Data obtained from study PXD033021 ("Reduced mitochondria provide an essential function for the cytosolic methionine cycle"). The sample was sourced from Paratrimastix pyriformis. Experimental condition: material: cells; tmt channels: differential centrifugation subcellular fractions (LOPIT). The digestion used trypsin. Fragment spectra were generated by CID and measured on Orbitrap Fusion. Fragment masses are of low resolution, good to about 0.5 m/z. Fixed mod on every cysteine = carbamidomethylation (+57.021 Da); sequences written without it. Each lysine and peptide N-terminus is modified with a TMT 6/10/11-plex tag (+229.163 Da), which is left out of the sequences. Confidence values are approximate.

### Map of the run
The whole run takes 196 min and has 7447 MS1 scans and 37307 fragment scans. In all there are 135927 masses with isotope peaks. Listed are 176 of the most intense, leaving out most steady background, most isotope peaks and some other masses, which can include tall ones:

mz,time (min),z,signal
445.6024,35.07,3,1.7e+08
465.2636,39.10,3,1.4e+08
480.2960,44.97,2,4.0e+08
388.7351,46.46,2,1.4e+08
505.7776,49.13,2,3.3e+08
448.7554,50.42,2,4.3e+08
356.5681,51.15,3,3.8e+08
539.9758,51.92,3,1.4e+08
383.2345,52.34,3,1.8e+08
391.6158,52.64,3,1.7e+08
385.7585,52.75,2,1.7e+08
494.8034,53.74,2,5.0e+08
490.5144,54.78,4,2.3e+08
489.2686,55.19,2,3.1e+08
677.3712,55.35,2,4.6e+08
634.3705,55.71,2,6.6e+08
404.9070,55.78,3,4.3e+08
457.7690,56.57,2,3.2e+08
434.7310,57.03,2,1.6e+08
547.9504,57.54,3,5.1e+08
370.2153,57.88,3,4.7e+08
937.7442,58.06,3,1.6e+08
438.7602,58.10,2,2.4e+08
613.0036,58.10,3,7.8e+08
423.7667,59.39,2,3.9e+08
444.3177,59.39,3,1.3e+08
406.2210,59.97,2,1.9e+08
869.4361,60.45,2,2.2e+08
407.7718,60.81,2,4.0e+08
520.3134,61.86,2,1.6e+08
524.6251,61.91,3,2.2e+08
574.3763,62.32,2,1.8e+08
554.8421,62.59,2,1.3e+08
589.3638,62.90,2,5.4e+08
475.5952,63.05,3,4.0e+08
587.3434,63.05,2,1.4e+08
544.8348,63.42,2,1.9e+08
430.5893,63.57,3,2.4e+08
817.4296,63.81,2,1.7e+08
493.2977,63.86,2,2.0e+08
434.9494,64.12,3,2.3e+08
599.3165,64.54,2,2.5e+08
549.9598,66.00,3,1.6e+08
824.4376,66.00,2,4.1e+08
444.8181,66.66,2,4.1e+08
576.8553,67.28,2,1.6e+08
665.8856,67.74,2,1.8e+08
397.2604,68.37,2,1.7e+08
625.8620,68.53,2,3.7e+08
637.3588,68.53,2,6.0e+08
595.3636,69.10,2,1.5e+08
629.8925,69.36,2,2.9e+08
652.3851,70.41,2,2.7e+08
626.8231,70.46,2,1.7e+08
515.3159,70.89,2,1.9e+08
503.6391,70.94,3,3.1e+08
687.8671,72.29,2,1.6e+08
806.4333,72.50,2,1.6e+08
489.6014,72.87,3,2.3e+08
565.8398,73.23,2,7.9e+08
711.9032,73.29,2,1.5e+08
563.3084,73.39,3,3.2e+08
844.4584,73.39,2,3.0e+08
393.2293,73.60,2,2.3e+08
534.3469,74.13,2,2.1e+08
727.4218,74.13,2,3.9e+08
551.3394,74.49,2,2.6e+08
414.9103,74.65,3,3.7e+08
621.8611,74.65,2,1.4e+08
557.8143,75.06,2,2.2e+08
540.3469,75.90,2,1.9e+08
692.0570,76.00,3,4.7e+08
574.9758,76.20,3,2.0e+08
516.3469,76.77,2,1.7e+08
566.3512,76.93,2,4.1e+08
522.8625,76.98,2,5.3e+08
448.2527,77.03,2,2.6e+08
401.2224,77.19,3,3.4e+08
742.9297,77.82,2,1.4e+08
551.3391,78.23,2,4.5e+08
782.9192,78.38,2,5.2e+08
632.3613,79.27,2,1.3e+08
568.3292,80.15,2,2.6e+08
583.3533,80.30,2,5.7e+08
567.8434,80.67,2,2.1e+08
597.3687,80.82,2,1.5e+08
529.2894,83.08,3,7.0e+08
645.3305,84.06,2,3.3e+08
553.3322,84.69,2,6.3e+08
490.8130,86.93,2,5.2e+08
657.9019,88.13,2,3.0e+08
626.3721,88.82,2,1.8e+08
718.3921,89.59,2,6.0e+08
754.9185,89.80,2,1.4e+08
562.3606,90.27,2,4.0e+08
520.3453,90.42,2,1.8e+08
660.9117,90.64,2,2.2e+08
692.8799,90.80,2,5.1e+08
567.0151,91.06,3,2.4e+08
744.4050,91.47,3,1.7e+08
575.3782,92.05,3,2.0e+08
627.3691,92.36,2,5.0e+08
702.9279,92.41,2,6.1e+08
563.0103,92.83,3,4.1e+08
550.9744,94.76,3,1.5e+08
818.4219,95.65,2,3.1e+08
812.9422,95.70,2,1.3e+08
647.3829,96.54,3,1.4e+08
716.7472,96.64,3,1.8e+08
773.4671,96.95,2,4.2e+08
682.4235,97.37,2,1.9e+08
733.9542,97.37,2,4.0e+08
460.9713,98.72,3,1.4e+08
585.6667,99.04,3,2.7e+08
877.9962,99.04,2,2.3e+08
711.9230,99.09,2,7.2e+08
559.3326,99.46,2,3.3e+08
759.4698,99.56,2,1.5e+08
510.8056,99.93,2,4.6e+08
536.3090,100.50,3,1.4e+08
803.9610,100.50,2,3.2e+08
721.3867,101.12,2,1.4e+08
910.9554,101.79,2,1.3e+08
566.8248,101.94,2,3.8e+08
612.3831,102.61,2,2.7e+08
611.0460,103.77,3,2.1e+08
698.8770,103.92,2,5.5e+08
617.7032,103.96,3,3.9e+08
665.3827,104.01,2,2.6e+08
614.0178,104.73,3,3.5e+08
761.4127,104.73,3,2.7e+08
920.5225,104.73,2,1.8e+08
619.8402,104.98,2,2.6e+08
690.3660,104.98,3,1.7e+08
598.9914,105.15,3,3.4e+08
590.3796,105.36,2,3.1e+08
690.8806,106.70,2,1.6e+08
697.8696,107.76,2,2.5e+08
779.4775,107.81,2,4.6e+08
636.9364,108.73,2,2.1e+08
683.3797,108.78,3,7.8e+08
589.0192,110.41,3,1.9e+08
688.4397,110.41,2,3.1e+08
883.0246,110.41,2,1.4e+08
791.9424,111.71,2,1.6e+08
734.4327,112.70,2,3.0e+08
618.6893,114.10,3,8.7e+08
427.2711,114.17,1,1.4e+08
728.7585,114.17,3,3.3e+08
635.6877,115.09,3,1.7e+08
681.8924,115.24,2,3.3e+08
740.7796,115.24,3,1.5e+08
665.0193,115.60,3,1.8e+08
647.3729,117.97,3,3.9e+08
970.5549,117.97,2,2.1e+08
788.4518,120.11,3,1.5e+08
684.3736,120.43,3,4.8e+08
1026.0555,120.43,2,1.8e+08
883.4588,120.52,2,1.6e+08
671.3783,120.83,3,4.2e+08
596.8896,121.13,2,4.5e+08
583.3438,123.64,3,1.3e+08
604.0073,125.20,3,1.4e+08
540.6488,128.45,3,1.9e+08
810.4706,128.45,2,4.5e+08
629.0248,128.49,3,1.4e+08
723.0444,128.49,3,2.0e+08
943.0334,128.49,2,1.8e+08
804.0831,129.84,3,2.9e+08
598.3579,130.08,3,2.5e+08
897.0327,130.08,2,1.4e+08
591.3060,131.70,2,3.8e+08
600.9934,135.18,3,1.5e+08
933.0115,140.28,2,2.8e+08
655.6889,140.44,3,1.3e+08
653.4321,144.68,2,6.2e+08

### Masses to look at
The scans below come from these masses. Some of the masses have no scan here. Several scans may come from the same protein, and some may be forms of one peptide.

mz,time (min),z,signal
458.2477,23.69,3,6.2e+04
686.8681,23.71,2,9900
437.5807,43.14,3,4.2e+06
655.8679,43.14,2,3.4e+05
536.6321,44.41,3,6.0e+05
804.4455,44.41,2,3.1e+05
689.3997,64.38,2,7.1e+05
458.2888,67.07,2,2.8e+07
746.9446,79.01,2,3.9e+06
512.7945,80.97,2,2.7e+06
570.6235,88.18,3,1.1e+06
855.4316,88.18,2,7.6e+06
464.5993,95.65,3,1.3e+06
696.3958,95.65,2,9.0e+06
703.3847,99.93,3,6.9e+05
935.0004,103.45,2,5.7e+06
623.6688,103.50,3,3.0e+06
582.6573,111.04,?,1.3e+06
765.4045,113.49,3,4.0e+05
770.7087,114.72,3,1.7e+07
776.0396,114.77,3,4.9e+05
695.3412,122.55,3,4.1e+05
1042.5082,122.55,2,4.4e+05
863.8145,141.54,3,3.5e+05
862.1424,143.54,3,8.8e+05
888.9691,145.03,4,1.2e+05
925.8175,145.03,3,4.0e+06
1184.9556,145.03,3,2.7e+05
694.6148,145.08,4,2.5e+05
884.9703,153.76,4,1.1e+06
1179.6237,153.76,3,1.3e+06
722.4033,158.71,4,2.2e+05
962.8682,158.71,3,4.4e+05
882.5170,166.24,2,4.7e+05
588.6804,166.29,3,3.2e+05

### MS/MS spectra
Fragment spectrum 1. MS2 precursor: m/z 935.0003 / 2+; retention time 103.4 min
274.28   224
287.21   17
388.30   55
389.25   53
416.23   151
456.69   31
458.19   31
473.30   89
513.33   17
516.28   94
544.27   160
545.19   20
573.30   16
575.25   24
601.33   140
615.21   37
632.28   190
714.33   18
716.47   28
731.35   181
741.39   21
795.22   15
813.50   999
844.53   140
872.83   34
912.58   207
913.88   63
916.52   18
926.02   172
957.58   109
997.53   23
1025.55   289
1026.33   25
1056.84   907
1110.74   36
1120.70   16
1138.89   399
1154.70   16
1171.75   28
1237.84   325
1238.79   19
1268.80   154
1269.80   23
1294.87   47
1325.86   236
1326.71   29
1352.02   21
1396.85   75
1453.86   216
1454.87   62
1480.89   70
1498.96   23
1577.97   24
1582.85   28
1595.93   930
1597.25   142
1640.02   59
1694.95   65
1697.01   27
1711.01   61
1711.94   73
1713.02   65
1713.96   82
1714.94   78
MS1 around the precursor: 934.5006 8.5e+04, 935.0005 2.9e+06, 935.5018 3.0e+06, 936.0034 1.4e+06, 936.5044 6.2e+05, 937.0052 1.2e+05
Match: GEGAGPDVLIVGGEDVR, 0.99
Peaks accounted for:
  813.50 b7
  1595.93 b15
  1056.84 y10
  1138.89 b10
  1237.84 b11
  1025.55 b9
  1325.86 y13
  274.28 y2
  1453.86 y15
  912.58 b8
  632.28 y6
  731.35 y7
  926.02 prec-H2O 2+
  544.27 b4
  1268.80 y12
  416.23 b2
  601.33 b5
  844.53 y8
  957.58 y9
  516.28 a4
  473.30 b3
  1396.85 y14
  1480.89 b14
  1694.95 b16
  1454.87 y15 M+1
  388.30 a2
  1294.87 b12
  1110.74 a10
  1326.71 y13 M+1
  1171.75 y11
  1582.85 y16
  575.25 y5
  1577.97 b15-H2O
  1269.80 y12 M+1
  1352.02 b13
  545.19 b4 M+1
  1238.79 b11 M+1
  287.21 b1
  1120.70 b10-H2O
  1154.70 y11-NH3

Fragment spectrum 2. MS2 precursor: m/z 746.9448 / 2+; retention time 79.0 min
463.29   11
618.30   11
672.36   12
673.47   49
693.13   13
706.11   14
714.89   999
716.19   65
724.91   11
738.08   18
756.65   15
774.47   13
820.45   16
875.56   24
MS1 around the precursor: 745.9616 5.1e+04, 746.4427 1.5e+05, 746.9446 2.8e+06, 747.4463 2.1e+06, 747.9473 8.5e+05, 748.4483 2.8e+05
Match: M(+15.99)QITTPISK, 0.90
Peaks accounted for:
  673.47 y4
  875.56 y6
  820.45 b5
  463.29 y2

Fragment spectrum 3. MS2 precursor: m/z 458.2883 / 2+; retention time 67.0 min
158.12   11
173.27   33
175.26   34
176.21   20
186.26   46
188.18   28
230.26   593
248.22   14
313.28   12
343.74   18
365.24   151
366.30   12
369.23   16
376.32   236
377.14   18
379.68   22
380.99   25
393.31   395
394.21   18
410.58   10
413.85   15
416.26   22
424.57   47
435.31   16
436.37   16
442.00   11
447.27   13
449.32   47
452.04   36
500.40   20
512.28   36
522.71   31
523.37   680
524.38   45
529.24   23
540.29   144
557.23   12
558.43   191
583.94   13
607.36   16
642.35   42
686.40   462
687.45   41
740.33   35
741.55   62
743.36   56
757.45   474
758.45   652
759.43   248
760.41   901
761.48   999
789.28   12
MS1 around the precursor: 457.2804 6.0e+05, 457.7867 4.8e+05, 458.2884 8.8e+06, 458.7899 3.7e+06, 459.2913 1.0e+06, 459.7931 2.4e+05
Match: unassigned

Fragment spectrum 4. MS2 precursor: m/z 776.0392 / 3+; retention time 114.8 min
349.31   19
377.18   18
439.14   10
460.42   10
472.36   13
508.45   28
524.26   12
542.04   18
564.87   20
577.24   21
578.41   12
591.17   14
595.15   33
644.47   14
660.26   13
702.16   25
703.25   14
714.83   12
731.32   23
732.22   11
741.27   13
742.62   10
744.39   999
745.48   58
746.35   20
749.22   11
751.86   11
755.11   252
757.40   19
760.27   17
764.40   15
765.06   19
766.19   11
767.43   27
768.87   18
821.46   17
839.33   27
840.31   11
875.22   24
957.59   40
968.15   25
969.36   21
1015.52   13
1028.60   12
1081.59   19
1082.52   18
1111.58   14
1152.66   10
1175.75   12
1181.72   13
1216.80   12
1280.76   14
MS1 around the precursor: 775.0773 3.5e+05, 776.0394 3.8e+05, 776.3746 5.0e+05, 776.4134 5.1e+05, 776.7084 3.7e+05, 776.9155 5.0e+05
Match: M(+15.99)EAPEETLVLEHCFGYR, 0.90
Peaks accounted for:
  744.39 b11 2+
  957.59 b14-H2O 2+
  839.33 y6
  702.16 y5
  968.15 y7
  875.22 y14 2+
  577.24 b3
  703.25 y5 M+1
  840.31 y6 M+1

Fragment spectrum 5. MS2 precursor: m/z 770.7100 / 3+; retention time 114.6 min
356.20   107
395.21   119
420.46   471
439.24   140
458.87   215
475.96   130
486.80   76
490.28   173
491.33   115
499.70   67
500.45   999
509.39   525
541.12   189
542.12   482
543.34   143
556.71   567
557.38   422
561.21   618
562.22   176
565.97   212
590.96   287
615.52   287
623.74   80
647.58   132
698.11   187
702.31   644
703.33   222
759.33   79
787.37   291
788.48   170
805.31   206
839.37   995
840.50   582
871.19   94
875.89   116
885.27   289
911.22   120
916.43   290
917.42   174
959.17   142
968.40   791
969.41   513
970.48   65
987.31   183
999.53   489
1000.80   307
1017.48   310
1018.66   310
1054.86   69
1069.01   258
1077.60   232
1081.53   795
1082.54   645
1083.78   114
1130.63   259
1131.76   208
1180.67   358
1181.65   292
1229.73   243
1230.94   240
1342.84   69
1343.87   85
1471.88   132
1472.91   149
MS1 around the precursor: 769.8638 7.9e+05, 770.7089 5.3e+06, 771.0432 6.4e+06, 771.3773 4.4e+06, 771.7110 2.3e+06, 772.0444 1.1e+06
Relative to scan 4, the neutral mass is about 15.99 Da lighter. Recurring here: scan 4's y5, y6 and y7. Moved by the same mass: that scan's b3 to 561.21.
Match: MEAPEETLVLEHCFGYR, 0.99
Peaks accounted for:
  839.37 y6
  1081.53 y8
  968.40 y7
  1082.54 y8 M+1
  702.31 y5
  561.21 b3
  840.50 y6 M+1
  556.71 b8-H2O 2+
  509.39 b7 2+
  969.41 y7 M+1
  542.12 y4
  420.46 y6 2+
  1180.67 y9
  1017.48 b7
  1181.65 y9 M+1
  787.37 b5
  916.43 b6
  885.27 b13 2+
  590.96 y9 2+
  615.52 b9 2+
  1130.63 b8
  1229.73 b9
  703.33 y5 M+1
  565.97 b8 2+
  1131.76 b8 M+1
  805.31 b12 2+
  541.12 y8 2+
  698.11 y11 2+
  987.31 b15 2+
  562.22 b3 M+1
  917.42 b6 M+1
  490.28 b2
  788.48 b5 M+1
  1472.91 b11 M+1
  1471.88 b11
  647.58 y10 2+
  911.22 y15 2+
  395.21 y3
  875.89 y14 2+ or b13-H2O 2+
  759.33 a5
  1342.84 b10

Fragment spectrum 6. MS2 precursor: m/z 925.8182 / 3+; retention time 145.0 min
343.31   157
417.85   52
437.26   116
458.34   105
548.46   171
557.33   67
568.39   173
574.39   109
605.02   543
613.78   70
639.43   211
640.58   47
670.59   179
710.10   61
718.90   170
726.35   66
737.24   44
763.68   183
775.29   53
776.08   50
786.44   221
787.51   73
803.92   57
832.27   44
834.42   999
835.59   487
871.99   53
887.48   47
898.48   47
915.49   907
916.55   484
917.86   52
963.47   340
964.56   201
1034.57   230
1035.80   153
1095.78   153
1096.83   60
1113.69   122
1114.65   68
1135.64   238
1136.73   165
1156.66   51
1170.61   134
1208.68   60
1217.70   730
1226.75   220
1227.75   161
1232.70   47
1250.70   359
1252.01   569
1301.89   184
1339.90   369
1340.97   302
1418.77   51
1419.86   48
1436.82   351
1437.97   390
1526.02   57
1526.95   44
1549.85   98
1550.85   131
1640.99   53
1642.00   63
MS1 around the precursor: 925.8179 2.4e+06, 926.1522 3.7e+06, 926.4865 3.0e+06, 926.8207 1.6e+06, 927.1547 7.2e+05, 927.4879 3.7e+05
Match: LPAGAFEPTLLWDTAEPYHYVR, 0.99
Peaks accounted for:
  834.42 y6
  915.49 b7
  1252.01 b20 2+
  835.59 y6 M+1
  916.55 b7 M+1
  1437.97 y11 M+1
  1339.90 b11
  1250.70 y10
  1436.82 y11
  963.47 y7
  1340.97 b11 M+1
  1135.64 y9
  1034.57 y8
  786.44 b6
  1226.75 b10
  639.43 b5
  964.56 y7 M+1
  763.68 b12 2+
  670.59 b11 2+
  568.39 b4
  718.90 y11 2+
  1136.73 y9 M+1
  1227.75 b10 M+1
  343.31 b1
  1095.78 y18-H2O 2+ or b9-H2O
  1113.69 b9
  437.26 y3
  574.39 y4
  458.34 b7 2+
  1549.85 y12
  787.51 b6 M+1
  1114.65 b9 M+1
  1642.00 b13 M+1
  710.10 y11-H2O 2+
  1526.02 b12
  775.29 y12 2+
  1640.99 b13
  417.85 y6 2+
  1418.77 y11-H2O
  1419.86 y11-H2O M+1
  1232.70 y10-H2O
  887.48 a7
  640.58 b5 M+1
  832.27 y13 2+
  1526.95 b12 M+1

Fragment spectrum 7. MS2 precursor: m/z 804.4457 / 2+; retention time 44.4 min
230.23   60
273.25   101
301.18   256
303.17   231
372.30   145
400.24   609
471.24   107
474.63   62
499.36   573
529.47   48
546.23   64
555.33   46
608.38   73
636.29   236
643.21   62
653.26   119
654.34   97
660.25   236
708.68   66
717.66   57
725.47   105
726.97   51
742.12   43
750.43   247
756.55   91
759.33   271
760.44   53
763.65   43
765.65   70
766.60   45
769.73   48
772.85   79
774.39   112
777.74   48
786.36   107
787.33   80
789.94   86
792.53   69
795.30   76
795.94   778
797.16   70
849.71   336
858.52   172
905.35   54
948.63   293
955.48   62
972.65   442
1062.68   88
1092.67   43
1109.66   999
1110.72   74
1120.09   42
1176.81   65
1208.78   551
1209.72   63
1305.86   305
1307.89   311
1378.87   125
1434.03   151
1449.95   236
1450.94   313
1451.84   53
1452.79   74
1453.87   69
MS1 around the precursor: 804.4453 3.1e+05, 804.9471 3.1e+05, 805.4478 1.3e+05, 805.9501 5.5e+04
Match: AVVHNVVNNEQR, 0.99
Peaks accounted for:
  1109.66 y9
  400.24 b2
  499.36 b3
  1208.78 y10
  972.65 y8
  849.71 b6
  1307.89 y11
  1305.86 b10
  948.63 b7
  759.33 y6
  301.18 b1
  750.43 b5
  660.25 y5
  636.29 b4
  303.17 y2
  858.52 y7
  1434.03 b11
  372.30 a2
  471.24 a3
  273.25 a1
  1062.68 b8
  1110.72 y9 M+1
  608.38 a4
  1176.81 b9
  546.23 y4
  1209.72 y10 M+1
  643.21 y5-NH3
  955.48 y8-NH3
  760.44 y6 M+1
  555.33 y9 2+
  1092.67 y9-NH3

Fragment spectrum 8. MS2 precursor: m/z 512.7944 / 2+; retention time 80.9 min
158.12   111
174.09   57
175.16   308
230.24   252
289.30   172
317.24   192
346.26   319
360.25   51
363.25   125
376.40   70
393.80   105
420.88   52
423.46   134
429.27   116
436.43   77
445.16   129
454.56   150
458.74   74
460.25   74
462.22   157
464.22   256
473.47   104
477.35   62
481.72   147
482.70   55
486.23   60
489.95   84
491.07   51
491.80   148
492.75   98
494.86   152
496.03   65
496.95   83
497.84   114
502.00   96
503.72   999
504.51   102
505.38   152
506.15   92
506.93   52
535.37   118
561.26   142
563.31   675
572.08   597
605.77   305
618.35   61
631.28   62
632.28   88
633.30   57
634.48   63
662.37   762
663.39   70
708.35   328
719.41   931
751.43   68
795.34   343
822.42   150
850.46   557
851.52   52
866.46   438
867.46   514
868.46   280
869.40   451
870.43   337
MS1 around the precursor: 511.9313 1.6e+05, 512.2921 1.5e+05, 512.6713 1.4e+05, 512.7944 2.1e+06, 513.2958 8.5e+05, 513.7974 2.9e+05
Match: SFVVGMR, 0.99
Peaks accounted for:
  503.72 prec-H2O 2+
  719.41 b5
  662.37 b4
  563.31 b3
  850.46 b6
  708.35 y6
  175.16 y1
  464.22 b2
  317.24 b1
  462.22 y4
  822.42 a6
  561.26 y5
  445.16 y4-NH3
  363.25 y3
  535.37 a3
  158.12 y1-NH3
  663.39 b4 M+1
  634.48 a4
  851.52 b6 M+1

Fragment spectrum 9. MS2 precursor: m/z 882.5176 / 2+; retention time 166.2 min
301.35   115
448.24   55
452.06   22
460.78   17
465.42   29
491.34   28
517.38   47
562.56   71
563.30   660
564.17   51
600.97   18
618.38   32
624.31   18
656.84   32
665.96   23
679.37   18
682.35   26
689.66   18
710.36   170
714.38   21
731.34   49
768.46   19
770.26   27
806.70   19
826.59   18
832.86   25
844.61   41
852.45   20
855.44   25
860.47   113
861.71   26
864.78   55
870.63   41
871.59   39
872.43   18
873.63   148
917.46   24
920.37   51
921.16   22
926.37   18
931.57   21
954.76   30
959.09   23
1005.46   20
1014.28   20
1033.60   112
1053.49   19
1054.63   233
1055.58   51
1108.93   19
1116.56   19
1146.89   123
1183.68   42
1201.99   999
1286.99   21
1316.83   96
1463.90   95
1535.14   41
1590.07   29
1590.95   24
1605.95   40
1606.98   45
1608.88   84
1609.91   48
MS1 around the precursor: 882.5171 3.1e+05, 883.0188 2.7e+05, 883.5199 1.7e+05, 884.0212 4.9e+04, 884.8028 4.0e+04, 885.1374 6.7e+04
Match: AFDFPLLLTTLQR, 0.99
Peaks accounted for:
  1201.99 y10
  563.30 b3
  1054.63 y9
  710.36 b4
  873.63 prec-H2O 2+
  1146.89 b8
  301.35 b1
  1033.60 b7
  1316.83 y11
  1463.90 y12
  448.24 b2
  1055.58 y9 M+1
  564.17 b3 M+1
  920.37 b6
  731.34 y6
  517.38 y4
  1183.68 y10-H2O
  844.61 y7
  618.38 y5
  1590.07 b12
  682.35 a4
  1590.95 b12 M+1
  714.38 y6-NH3
  826.59 y7-H2O

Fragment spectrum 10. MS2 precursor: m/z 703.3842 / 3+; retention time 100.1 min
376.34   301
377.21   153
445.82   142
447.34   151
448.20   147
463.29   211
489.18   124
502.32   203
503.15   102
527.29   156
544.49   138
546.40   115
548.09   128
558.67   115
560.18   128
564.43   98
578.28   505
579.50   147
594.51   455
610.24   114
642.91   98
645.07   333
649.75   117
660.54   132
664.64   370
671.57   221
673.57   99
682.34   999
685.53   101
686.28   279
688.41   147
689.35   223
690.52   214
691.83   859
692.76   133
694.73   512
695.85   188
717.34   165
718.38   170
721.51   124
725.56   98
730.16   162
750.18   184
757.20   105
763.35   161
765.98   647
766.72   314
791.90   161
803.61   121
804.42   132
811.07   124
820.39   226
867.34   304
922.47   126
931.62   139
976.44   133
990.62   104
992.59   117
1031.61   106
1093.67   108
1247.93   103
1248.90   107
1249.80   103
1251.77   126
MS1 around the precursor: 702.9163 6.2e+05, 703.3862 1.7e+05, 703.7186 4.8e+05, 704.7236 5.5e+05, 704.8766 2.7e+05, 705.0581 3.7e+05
Match: FSPNSQLLATGNADSK, 0.99
Peaks accounted for:
  765.98 b13 2+
  578.28 y3
  594.51 b9 2+
  645.07 b10 2+
  867.34 b15 2+
  376.34 y1
  820.39 y6
  463.29 y2
  717.34 y12 2+
  763.35 y5
  721.51 b12-H2O 2+
  992.59 y8
  673.57 b11 2+

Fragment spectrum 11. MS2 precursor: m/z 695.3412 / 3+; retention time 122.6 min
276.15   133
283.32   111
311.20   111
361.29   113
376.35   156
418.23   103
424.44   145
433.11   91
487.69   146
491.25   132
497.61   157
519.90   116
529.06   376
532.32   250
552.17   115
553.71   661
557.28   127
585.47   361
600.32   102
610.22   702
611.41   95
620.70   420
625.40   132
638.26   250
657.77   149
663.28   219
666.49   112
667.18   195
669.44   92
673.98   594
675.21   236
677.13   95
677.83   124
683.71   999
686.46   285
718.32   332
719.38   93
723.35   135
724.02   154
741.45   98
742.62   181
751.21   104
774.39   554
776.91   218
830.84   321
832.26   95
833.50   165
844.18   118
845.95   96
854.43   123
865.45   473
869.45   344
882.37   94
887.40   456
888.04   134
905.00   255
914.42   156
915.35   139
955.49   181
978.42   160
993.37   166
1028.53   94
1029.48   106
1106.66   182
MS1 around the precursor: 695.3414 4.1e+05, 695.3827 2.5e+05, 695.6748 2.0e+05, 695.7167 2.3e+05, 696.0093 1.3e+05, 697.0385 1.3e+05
Match: SNSADCELLFWNAATR, 0.90
Peaks accounted for:
  683.71 b10 2+
  610.22 b9 2+
  553.71 b8 2+
  865.45 y7
  869.45 b13 2+
  718.32 y6
  905.00 b14 2+
  532.32 y5
  776.91 b11 2+
  1106.66 b8
  955.49 b15 2+
  993.37 b7
  978.42 y8
  276.15 y2
  418.23 y4
  719.38 y6 M+1

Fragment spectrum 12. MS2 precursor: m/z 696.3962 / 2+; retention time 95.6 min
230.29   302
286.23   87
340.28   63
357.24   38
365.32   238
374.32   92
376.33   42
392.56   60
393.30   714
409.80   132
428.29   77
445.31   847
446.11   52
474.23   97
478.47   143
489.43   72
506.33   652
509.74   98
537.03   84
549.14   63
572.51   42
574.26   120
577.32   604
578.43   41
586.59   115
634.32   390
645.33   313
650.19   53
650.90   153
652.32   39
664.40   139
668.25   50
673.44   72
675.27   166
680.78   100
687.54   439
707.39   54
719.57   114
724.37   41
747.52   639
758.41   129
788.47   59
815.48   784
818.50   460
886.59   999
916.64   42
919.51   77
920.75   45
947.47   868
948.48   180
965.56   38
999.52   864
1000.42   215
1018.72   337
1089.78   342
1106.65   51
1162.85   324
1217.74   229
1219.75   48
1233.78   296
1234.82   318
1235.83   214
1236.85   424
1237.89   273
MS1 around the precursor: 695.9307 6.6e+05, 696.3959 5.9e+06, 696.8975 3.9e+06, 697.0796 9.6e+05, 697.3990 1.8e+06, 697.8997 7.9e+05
Match: YLAGLAEAAQR, 0.99
Peaks accounted for:
  886.59 y9
  947.47 b7
  999.52 y10
  445.31 y4
  815.48 y8
  393.30 b1
  506.33 b2
  747.52 b5
  577.32 b3
  818.50 b6
  687.54 prec-H2O 2+
  634.32 b4
  1089.78 b9
  1018.72 b8
  645.33 y6
  365.32 a1
  1217.74 b10
  1000.42 y10 M+1
  948.48 b7 M+1
  478.47 a2
  758.41 y7
  574.26 y5
  374.32 y3
  286.23 y2-NH3
  919.51 a7
  428.29 y4-NH3
  446.11 y4 M+1
  578.43 b3 M+1
  357.24 y3-NH3

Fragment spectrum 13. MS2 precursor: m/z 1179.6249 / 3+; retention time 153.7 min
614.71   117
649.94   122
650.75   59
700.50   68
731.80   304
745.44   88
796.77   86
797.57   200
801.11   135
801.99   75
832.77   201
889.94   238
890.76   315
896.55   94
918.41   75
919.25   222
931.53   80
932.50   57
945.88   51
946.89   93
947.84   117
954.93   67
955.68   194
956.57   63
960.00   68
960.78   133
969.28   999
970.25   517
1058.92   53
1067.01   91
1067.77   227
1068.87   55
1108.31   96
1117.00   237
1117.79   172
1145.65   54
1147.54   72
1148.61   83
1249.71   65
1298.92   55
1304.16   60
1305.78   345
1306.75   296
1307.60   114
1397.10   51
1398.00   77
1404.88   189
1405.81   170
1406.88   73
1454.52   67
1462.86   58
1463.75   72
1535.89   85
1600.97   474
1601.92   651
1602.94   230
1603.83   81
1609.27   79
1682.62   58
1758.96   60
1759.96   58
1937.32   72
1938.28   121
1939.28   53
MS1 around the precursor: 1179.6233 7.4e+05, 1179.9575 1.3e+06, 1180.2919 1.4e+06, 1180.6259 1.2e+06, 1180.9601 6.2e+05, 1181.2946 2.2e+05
Match: LKPFPSVAYMADGTPVVGTSEGELYFFR, 0.99
Peaks accounted for:
  969.28 b14 2+
  1600.97 y14
  1305.78 y11
  731.80 b9 2+
  1306.75 y11 M+1
  889.94 b12 2+
  1117.00 b17 2+
  832.77 b11 2+
  1404.88 y12
  1405.81 y12 M+1
  801.11 y14 2+
  649.94 b8 2+
  614.71 b7 2+
  745.44 y5
  931.53 y7
  1937.32 b14
  1147.54 y9
  700.50 b2
  1304.16 b21 2+
  1758.96 y16
  1759.96 y16 M+1
  932.50 y7 M+1
  1298.92 b8
  1397.10 b23 2+

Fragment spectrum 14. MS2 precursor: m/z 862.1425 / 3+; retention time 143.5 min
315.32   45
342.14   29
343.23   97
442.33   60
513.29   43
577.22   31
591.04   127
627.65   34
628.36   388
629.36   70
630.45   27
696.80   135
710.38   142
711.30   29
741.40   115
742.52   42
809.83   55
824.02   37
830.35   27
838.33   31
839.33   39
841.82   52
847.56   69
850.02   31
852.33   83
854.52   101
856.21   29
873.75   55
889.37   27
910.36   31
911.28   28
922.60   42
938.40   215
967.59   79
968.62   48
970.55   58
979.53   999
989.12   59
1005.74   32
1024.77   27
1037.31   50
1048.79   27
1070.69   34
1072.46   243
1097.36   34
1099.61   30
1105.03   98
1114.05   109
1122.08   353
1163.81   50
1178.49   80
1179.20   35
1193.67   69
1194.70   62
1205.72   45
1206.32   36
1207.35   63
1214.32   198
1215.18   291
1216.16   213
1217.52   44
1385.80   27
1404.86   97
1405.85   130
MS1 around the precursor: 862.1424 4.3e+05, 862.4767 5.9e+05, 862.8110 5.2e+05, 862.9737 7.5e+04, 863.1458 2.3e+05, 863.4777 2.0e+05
Match: LVADLLLGRPNPWAETYSPSR, 0.99
Peaks accounted for:
  628.36 b4
  1122.08 y20 2+
  1072.46 y19 2+
  938.40 b15 2+
  710.38 y6
  696.80 b11 2+
  591.04 b9 2+
  741.40 b5
  1114.05 b18 2+
  854.52 b6
  1105.03 b18-NH3 2+ or b18-H2O 2+
  343.23 b1
  967.59 b7
  629.36 b4 M+1
  1193.67 y10
  1194.70 y10 M+1
  442.33 b2
  968.62 b7 M+1
  1205.72 b20 2+
  315.32 a1
  513.29 b3
  922.60 y16 2+
  742.52 b5 M+1
  839.33 y7
  910.36 y8
  711.30 y6 M+1
  342.14 y3-NH3
  1024.77 b8

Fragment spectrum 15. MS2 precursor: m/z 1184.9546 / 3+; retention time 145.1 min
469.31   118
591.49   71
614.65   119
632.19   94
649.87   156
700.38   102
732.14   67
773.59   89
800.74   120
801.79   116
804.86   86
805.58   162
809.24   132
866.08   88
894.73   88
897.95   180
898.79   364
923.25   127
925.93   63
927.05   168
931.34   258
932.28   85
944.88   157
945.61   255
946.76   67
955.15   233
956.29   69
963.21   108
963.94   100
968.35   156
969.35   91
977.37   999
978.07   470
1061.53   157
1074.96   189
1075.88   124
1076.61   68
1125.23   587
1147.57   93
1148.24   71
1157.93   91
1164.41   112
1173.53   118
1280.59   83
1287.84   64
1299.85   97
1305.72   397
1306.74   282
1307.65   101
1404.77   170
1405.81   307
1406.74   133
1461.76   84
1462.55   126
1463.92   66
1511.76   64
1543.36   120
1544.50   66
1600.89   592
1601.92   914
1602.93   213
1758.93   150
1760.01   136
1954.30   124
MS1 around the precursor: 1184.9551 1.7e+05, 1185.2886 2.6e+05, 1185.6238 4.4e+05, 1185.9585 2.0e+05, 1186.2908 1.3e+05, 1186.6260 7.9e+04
Compared with scan 13, this peptide measures about 15.99 Da heavier. The peaks in common include that scan's b7 2+, y9, y11, y12, y14 and y16. Moved by the same mass, divided by the ion's charge: scan 13's b14 2+ to 977.37.
Match: LKPFPSVAYM(+15.99)ADGTPVVGTSEGELYFFR, 0.99
Peaks accounted for:
  977.37 b14 2+
  1600.89 y14
  1305.72 y11
  1306.74 y11 M+1
  1404.77 y12
  968.35 b14-H2O 2+
  1758.93 y16
  1760.01 y16 M+1
  614.65 b7 2+
  469.31 y3
  1147.57 y9
  1461.76 b24 2+
  1287.84 y11-H2O

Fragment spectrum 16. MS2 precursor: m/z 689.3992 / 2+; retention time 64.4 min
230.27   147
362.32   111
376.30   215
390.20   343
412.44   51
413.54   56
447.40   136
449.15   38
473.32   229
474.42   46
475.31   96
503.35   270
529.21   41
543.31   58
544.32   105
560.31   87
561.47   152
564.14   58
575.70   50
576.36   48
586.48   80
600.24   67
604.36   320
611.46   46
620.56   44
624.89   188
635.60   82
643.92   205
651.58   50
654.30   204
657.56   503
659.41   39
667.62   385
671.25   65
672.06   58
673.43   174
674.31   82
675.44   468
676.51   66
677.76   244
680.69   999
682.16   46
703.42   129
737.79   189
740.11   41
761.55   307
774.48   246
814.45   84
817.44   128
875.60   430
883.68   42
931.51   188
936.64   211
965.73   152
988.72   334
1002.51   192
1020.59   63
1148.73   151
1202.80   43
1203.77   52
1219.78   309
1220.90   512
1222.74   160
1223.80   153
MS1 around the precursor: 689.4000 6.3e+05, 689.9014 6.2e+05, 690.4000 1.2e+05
Match: CLTVNNAK, 0.99
Peaks accounted for:
  680.69 prec-H2O 2+
  675.44 y4
  875.60 y6
  390.20 b1
  988.72 y7
  604.36 b3
  503.35 b2
  774.48 y5
  376.30 y1
  1002.51 b7
  931.51 b6
  561.47 y3
  447.40 y2
  703.42 b4
  817.44 b5
  362.32 a1
  544.32 y3-NH3
  475.31 a2
  586.48 b3-H2O
  676.51 y4 M+1
  543.31 y3-H2O
  576.36 a3

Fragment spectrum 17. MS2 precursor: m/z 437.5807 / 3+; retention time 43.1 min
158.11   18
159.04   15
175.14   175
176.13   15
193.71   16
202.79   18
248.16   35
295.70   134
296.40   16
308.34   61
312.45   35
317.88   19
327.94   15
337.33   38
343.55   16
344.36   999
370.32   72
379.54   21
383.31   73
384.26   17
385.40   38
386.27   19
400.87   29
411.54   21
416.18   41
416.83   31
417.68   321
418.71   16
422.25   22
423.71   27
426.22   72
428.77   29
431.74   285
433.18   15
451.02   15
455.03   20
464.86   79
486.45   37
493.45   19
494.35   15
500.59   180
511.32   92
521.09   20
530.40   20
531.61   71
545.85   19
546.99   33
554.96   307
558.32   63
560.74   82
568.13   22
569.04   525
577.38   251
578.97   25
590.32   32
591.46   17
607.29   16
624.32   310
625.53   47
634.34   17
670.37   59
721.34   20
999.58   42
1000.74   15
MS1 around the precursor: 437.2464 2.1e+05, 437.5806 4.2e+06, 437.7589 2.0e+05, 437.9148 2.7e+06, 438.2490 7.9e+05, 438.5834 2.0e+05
Match: RWDIQAHR, 0.99
Peaks accounted for:
  344.36 b3 2+
  569.04 b7 2+
  624.32 y5
  431.74 prec-H2O 3+
  500.59 b6 2+
  175.14 y1
  511.32 y4
  464.86 b5 2+
  383.31 y3
  370.32 y6 2+
  670.37 b3-NH3
  999.58 b6
  400.87 b4 2+
  721.34 y6-H2O
  384.26 y3 M+1
  1000.74 b6 M+1

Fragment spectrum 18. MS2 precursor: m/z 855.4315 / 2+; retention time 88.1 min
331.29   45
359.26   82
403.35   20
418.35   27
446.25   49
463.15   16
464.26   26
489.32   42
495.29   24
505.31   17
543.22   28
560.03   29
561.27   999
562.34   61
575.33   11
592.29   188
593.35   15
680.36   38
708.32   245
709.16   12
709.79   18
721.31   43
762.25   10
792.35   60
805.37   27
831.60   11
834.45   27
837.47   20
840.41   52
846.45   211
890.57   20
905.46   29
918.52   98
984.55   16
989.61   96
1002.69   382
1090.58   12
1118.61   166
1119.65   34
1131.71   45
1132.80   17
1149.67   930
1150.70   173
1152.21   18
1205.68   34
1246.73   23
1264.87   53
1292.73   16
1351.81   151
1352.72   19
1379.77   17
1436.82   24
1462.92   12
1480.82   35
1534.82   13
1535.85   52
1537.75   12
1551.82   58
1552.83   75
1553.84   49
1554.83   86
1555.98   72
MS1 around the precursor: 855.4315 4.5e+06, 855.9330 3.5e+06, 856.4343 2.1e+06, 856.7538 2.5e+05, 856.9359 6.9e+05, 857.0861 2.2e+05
Match: ESDFPLAESSSGVR, 0.99
Peaks accounted for:
  561.27 b3
  1149.67 y11
  1002.69 y10
  708.32 b4
  846.45 prec-H2O 2+
  592.29 y6
  1150.70 y11 M+1
  1118.61 b8
  1351.81 y13
  918.52 b6
  989.61 b7
  359.26 b1
  562.34 b3 M+1
  792.35 y8
  1535.85 b13
  446.25 b2
  1131.71 y11-H2O
  721.31 y7
  680.36 a4
  1119.65 b8 M+1
  1205.68 b9
  905.46 y9
  543.22 b3-H2O
  805.37 b5
  1436.82 b12
  1246.73 y12-H2O
  890.57 a6
  1352.72 y13 M+1
  505.31 y5
  1132.80 y11-H2O M+1
  1379.77 b11
  1292.73 b10
  593.35 y6 M+1
  709.16 b4 M+1

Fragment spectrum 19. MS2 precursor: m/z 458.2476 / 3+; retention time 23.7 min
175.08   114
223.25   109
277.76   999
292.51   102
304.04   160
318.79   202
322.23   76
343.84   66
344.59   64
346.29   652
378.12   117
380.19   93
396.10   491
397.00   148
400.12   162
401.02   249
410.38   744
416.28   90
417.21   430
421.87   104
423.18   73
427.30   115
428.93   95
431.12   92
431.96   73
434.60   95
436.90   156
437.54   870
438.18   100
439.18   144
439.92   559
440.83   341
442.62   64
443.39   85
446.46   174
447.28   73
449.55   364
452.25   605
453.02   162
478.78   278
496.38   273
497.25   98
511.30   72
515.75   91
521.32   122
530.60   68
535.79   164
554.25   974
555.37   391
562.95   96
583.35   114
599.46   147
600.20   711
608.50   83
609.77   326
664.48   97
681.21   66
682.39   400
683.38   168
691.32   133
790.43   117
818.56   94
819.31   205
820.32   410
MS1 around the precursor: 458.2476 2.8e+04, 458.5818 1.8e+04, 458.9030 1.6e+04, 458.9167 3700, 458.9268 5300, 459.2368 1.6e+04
Match: HESVHHIER, 0.99
Peaks accounted for:
  277.76 y4 2+
  554.25 y4
  410.38 b5 2+
  600.20 b8 2+
  346.29 y5 2+
  452.25 prec-H2O 3+
  396.10 y6 2+
  417.21 y3
  682.39 b4
  478.78 b6 2+
  496.38 b2
  819.31 b5
  683.38 b4 M+1
  304.04 y2
  439.18 y7 2+
  691.32 y5
  790.43 y6
  175.08 y1
  583.35 b3
  497.25 b2 M+1

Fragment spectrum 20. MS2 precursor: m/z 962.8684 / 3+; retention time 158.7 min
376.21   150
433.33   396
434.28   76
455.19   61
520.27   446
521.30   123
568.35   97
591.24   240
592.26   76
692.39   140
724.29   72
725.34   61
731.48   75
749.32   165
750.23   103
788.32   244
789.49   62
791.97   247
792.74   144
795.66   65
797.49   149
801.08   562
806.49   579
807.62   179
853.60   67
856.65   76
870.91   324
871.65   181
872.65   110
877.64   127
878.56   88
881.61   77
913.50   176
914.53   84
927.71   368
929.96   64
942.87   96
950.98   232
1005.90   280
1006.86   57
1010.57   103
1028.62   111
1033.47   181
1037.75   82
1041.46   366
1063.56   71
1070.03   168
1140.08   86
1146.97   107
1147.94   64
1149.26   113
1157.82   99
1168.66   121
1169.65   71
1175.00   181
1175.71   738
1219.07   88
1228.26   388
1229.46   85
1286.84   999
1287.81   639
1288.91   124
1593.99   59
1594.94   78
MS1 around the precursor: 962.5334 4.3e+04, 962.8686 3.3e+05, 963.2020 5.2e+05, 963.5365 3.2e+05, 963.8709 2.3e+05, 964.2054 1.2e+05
Match: AVTDALLDEEPPLFIGVAGGTASGK, 0.99
Peaks accounted for:
  1286.84 b10
  1287.81 b10 M+1
  806.49 y7
  801.08 y15 2+
  520.27 y3
  433.33 y2
  927.71 b15 2+
  1041.46 b18 2+
  870.91 b14 2+
  1005.90 b17 2+
  791.97 y15-H2O 2+
  788.32 y7-H2O or b13-H2O 2+
  591.24 y4
  1033.47 y10
  1175.00 b22-H2O 2+
  807.62 y7 M+1
  913.50 b7
  1070.03 b19 2+
  749.32 y6
  376.21 y1
  797.49 b13 2+
  692.39 y5
  877.64 y8
  521.30 y3 M+1
  1028.62 b8
  750.23 y6 M+1
  1010.57 b8-H2O
  878.56 y8 M+1
  914.53 b7 M+1
  592.26 y4 M+1
  434.28 y2 M+1
  856.65 y16-H2O 2+
  731.48 y6-H2O
  929.96 y17 2+
  1593.99 b13

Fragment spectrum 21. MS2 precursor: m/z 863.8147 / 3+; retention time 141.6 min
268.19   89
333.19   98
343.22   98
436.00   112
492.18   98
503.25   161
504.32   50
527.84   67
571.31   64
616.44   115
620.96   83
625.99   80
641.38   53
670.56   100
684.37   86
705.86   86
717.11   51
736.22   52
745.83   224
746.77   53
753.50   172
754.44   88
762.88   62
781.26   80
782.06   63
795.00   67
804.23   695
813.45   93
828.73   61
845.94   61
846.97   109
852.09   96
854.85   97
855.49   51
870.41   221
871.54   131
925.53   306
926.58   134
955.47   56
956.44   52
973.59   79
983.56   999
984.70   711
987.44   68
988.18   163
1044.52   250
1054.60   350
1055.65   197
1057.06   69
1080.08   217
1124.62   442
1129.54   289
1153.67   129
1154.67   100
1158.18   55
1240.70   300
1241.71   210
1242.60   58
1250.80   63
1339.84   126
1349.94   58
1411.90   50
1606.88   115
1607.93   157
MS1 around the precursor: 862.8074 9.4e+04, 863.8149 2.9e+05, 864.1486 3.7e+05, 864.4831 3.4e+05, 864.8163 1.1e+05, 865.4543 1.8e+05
Match: LPMIEGIPVAVSVEGDHIAVGTR, 0.99
Peaks accounted for:
  983.56 b7
  984.70 b7 M+1
  804.23 y16 2+
  1054.60 y10
  925.53 y9
  1240.70 y12
  1129.54 b20 2+
  1044.52 b18 2+
  870.41 b6
  1080.08 b19 2+
  1241.71 y12 M+1
  1055.65 y10 M+1
  753.50 y7
  503.25 y5
  926.58 y9 M+1
  871.54 b6 M+1
  1153.67 y11
  1339.84 y13
  616.44 y6
  1606.88 y16
  436.00 b6 2+
  670.56 y13 2+
  1154.67 y11 M+1
  343.22 b1
  333.19 y3
  813.45 b5
  754.44 y7 M+1
  705.86 y14 2+
  684.37 b4
  620.96 y12 2+
  625.99 b10 2+
  987.44 b17 2+
  795.00 y16-H2O 2+
  527.84 y10 2+
  571.31 b3
  1250.80 b10
  1349.94 b11
  504.32 y5 M+1

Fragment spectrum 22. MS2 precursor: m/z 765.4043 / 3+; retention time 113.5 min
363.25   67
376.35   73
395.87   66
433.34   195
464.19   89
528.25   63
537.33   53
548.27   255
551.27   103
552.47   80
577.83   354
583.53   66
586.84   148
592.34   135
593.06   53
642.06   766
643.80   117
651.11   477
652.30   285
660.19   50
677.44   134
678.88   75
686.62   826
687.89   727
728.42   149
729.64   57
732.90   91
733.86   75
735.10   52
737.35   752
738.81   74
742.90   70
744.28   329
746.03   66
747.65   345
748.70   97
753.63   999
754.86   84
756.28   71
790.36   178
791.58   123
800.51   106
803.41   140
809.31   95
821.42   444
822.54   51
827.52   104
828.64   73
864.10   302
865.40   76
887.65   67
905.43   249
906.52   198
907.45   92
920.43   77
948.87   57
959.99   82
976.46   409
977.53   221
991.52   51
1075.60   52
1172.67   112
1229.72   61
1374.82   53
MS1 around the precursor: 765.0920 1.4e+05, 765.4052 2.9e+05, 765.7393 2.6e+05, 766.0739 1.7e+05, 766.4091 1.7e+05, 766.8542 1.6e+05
Match: TLDVAADGTVMAVGSEDGK, 0.90
Peaks accounted for:
  737.35 b13 2+
  687.89 b12 2+
  821.42 y6
  577.83 b10-H2O 2+
  747.65 y13 2+
  548.27 y3
  433.34 y2
  728.42 b13-H2O 2+
  586.84 b10 2+
  803.41 y6-H2O
  677.44 y4
  1172.67 b10
  800.51 b6
  809.31 b15 2+
  959.99 b18 2+
  920.43 y7
  678.88 b12-H2O 2+
  376.35 y1
  537.33 b9 2+
  1374.82 b12
  822.54 y6 M+1
  991.52 y8

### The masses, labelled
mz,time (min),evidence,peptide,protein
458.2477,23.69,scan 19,HESVHHIER,uridine/cytidine kinase (A0ABQ8UAA0)
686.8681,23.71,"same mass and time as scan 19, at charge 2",HESVHHIER,uridine/cytidine kinase (A0ABQ8UAA0)
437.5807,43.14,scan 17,RWDIQAHR,77 kDa echinoderm microtubule-associated protein (A0ABQ8UN01)
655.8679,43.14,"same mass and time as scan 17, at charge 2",RWDIQAHR,77 kDa echinoderm microtubule-associated protein (A0ABQ8UN01)
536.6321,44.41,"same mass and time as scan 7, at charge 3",AVVHNVVNNEQR,77 kDa echinoderm microtubule-associated protein (A0ABQ8UN01)
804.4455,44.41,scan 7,AVVHNVVNNEQR,77 kDa echinoderm microtubule-associated protein (A0ABQ8UN01)
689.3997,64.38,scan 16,CLTVNNAK,77 kDa echinoderm microtubule-associated protein (A0ABQ8UN01)
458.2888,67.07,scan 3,unknown,-
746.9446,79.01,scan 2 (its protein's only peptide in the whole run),M(+15.99)QITTPISK,Integral membrane protein (A0ABQ8UJP0) (rests on one peptide)
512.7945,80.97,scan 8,SFVVGMR,FAD-dependent oxidoreductase (A0ABQ8UW21)
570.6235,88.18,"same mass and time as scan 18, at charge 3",ESDFPLAESSSGVR,FAD-dependent oxidoreductase (A0ABQ8UW21)
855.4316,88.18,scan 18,ESDFPLAESSSGVR,FAD-dependent oxidoreductase (A0ABQ8UW21)
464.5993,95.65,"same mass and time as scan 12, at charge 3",YLAGLAEAAQR,FAD-dependent oxidoreductase (A0ABQ8UW21)
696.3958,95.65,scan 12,YLAGLAEAAQR,FAD-dependent oxidoreductase (A0ABQ8UW21)
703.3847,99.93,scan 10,FSPNSQLLATGNADSK,77 kDa echinoderm microtubule-associated protein (A0ABQ8UN01)
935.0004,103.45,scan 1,GEGAGPDVLIVGGEDVR,FAD-dependent oxidoreductase (A0ABQ8UW21)
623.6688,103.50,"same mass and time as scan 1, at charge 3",GEGAGPDVLIVGGEDVR,FAD-dependent oxidoreductase (A0ABQ8UW21)
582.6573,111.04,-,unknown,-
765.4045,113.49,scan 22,TLDVAADGTVMAVGSEDGK,77 kDa echinoderm microtubule-associated protein (A0ABQ8UN01)
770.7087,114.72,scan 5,MEAPEETLVLEHCFGYR,77 kDa echinoderm microtubule-associated protein (A0ABQ8UN01)
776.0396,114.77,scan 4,M(+15.99)EAPEETLVLEHCFGYR,77 kDa echinoderm microtubule-associated protein (A0ABQ8UN01)
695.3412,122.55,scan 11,SNSADCELLFWNAATR,77 kDa echinoderm microtubule-associated protein (A0ABQ8UN01)
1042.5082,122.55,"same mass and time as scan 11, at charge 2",SNSADCELLFWNAATR,77 kDa echinoderm microtubule-associated protein (A0ABQ8UN01)
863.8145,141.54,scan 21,LPMIEGIPVAVSVEGDHIAVGTR,77 kDa echinoderm microtubule-associated protein (A0ABQ8UN01)
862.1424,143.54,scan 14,LVADLLLGRPNPWAETYSPSR,FAD-dependent oxidoreductase (A0ABQ8UW21)
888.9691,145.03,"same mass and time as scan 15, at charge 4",LKPFPSVAYM(+15.99)ADGTPVVGTSEGELYFFR,77 kDa echinoderm microtubule-associated protein (A0ABQ8UN01)
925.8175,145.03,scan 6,LPAGAFEPTLLWDTAEPYHYVR,FAD-dependent oxidoreductase (A0ABQ8UW21)
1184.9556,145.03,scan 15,LKPFPSVAYM(+15.99)ADGTPVVGTSEGELYFFR,77 kDa echinoderm microtubule-associated protein (A0ABQ8UN01)
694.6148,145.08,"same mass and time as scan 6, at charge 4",LPAGAFEPTLLWDTAEPYHYVR,FAD-dependent oxidoreductase (A0ABQ8UW21)
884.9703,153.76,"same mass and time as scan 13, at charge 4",LKPFPSVAYMADGTPVVGTSEGELYFFR,77 kDa echinoderm microtubule-associated protein (A0ABQ8UN01)
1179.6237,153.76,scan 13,LKPFPSVAYMADGTPVVGTSEGELYFFR,77 kDa echinoderm microtubule-associated protein (A0ABQ8UN01)
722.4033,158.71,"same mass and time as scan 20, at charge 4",AVTDALLDEEPPLFIGVAGGTASGK,uridine/cytidine kinase (A0ABQ8UAA0)
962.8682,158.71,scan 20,AVTDALLDEEPPLFIGVAGGTASGK,uridine/cytidine kinase (A0ABQ8UAA0)
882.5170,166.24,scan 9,AFDFPLLLTTLQR,uridine/cytidine kinase (A0ABQ8UAA0)
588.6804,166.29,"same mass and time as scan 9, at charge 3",AFDFPLLLTTLQR,uridine/cytidine kinase (A0ABQ8UAA0)

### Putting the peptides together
- Scans 1, 6, 8, 12, 14 and 18: 6 peptides of FAD-dependent oxidoreductase (PAPYR_1887, A0ABQ8UW21). These scans cover residues 191-204, 382-392, 450-478, 482-498 and 580-600 of its 716 residues.
- Scans 4, 5, 7, 10, 11, 13, 15, 16, 17, 21 and 22: 9 peptides of 77 kDa echinoderm microtubule-associated protein (PAPYR_3191, A0ABQ8UN01). These scans cover residues 65-81, 105-116, 127-134, 268-295, 347-369, 423-430, 443-461, 488-503 and 539-554 of its 665 residues.
- Scans 9, 19 and 20: 3 peptides of uridine/cytidine kinase (PAPYR_9738, A0ABQ8UAA0). These scans cover residues 118-142, 197-209 and 229-237 of its 367 residues.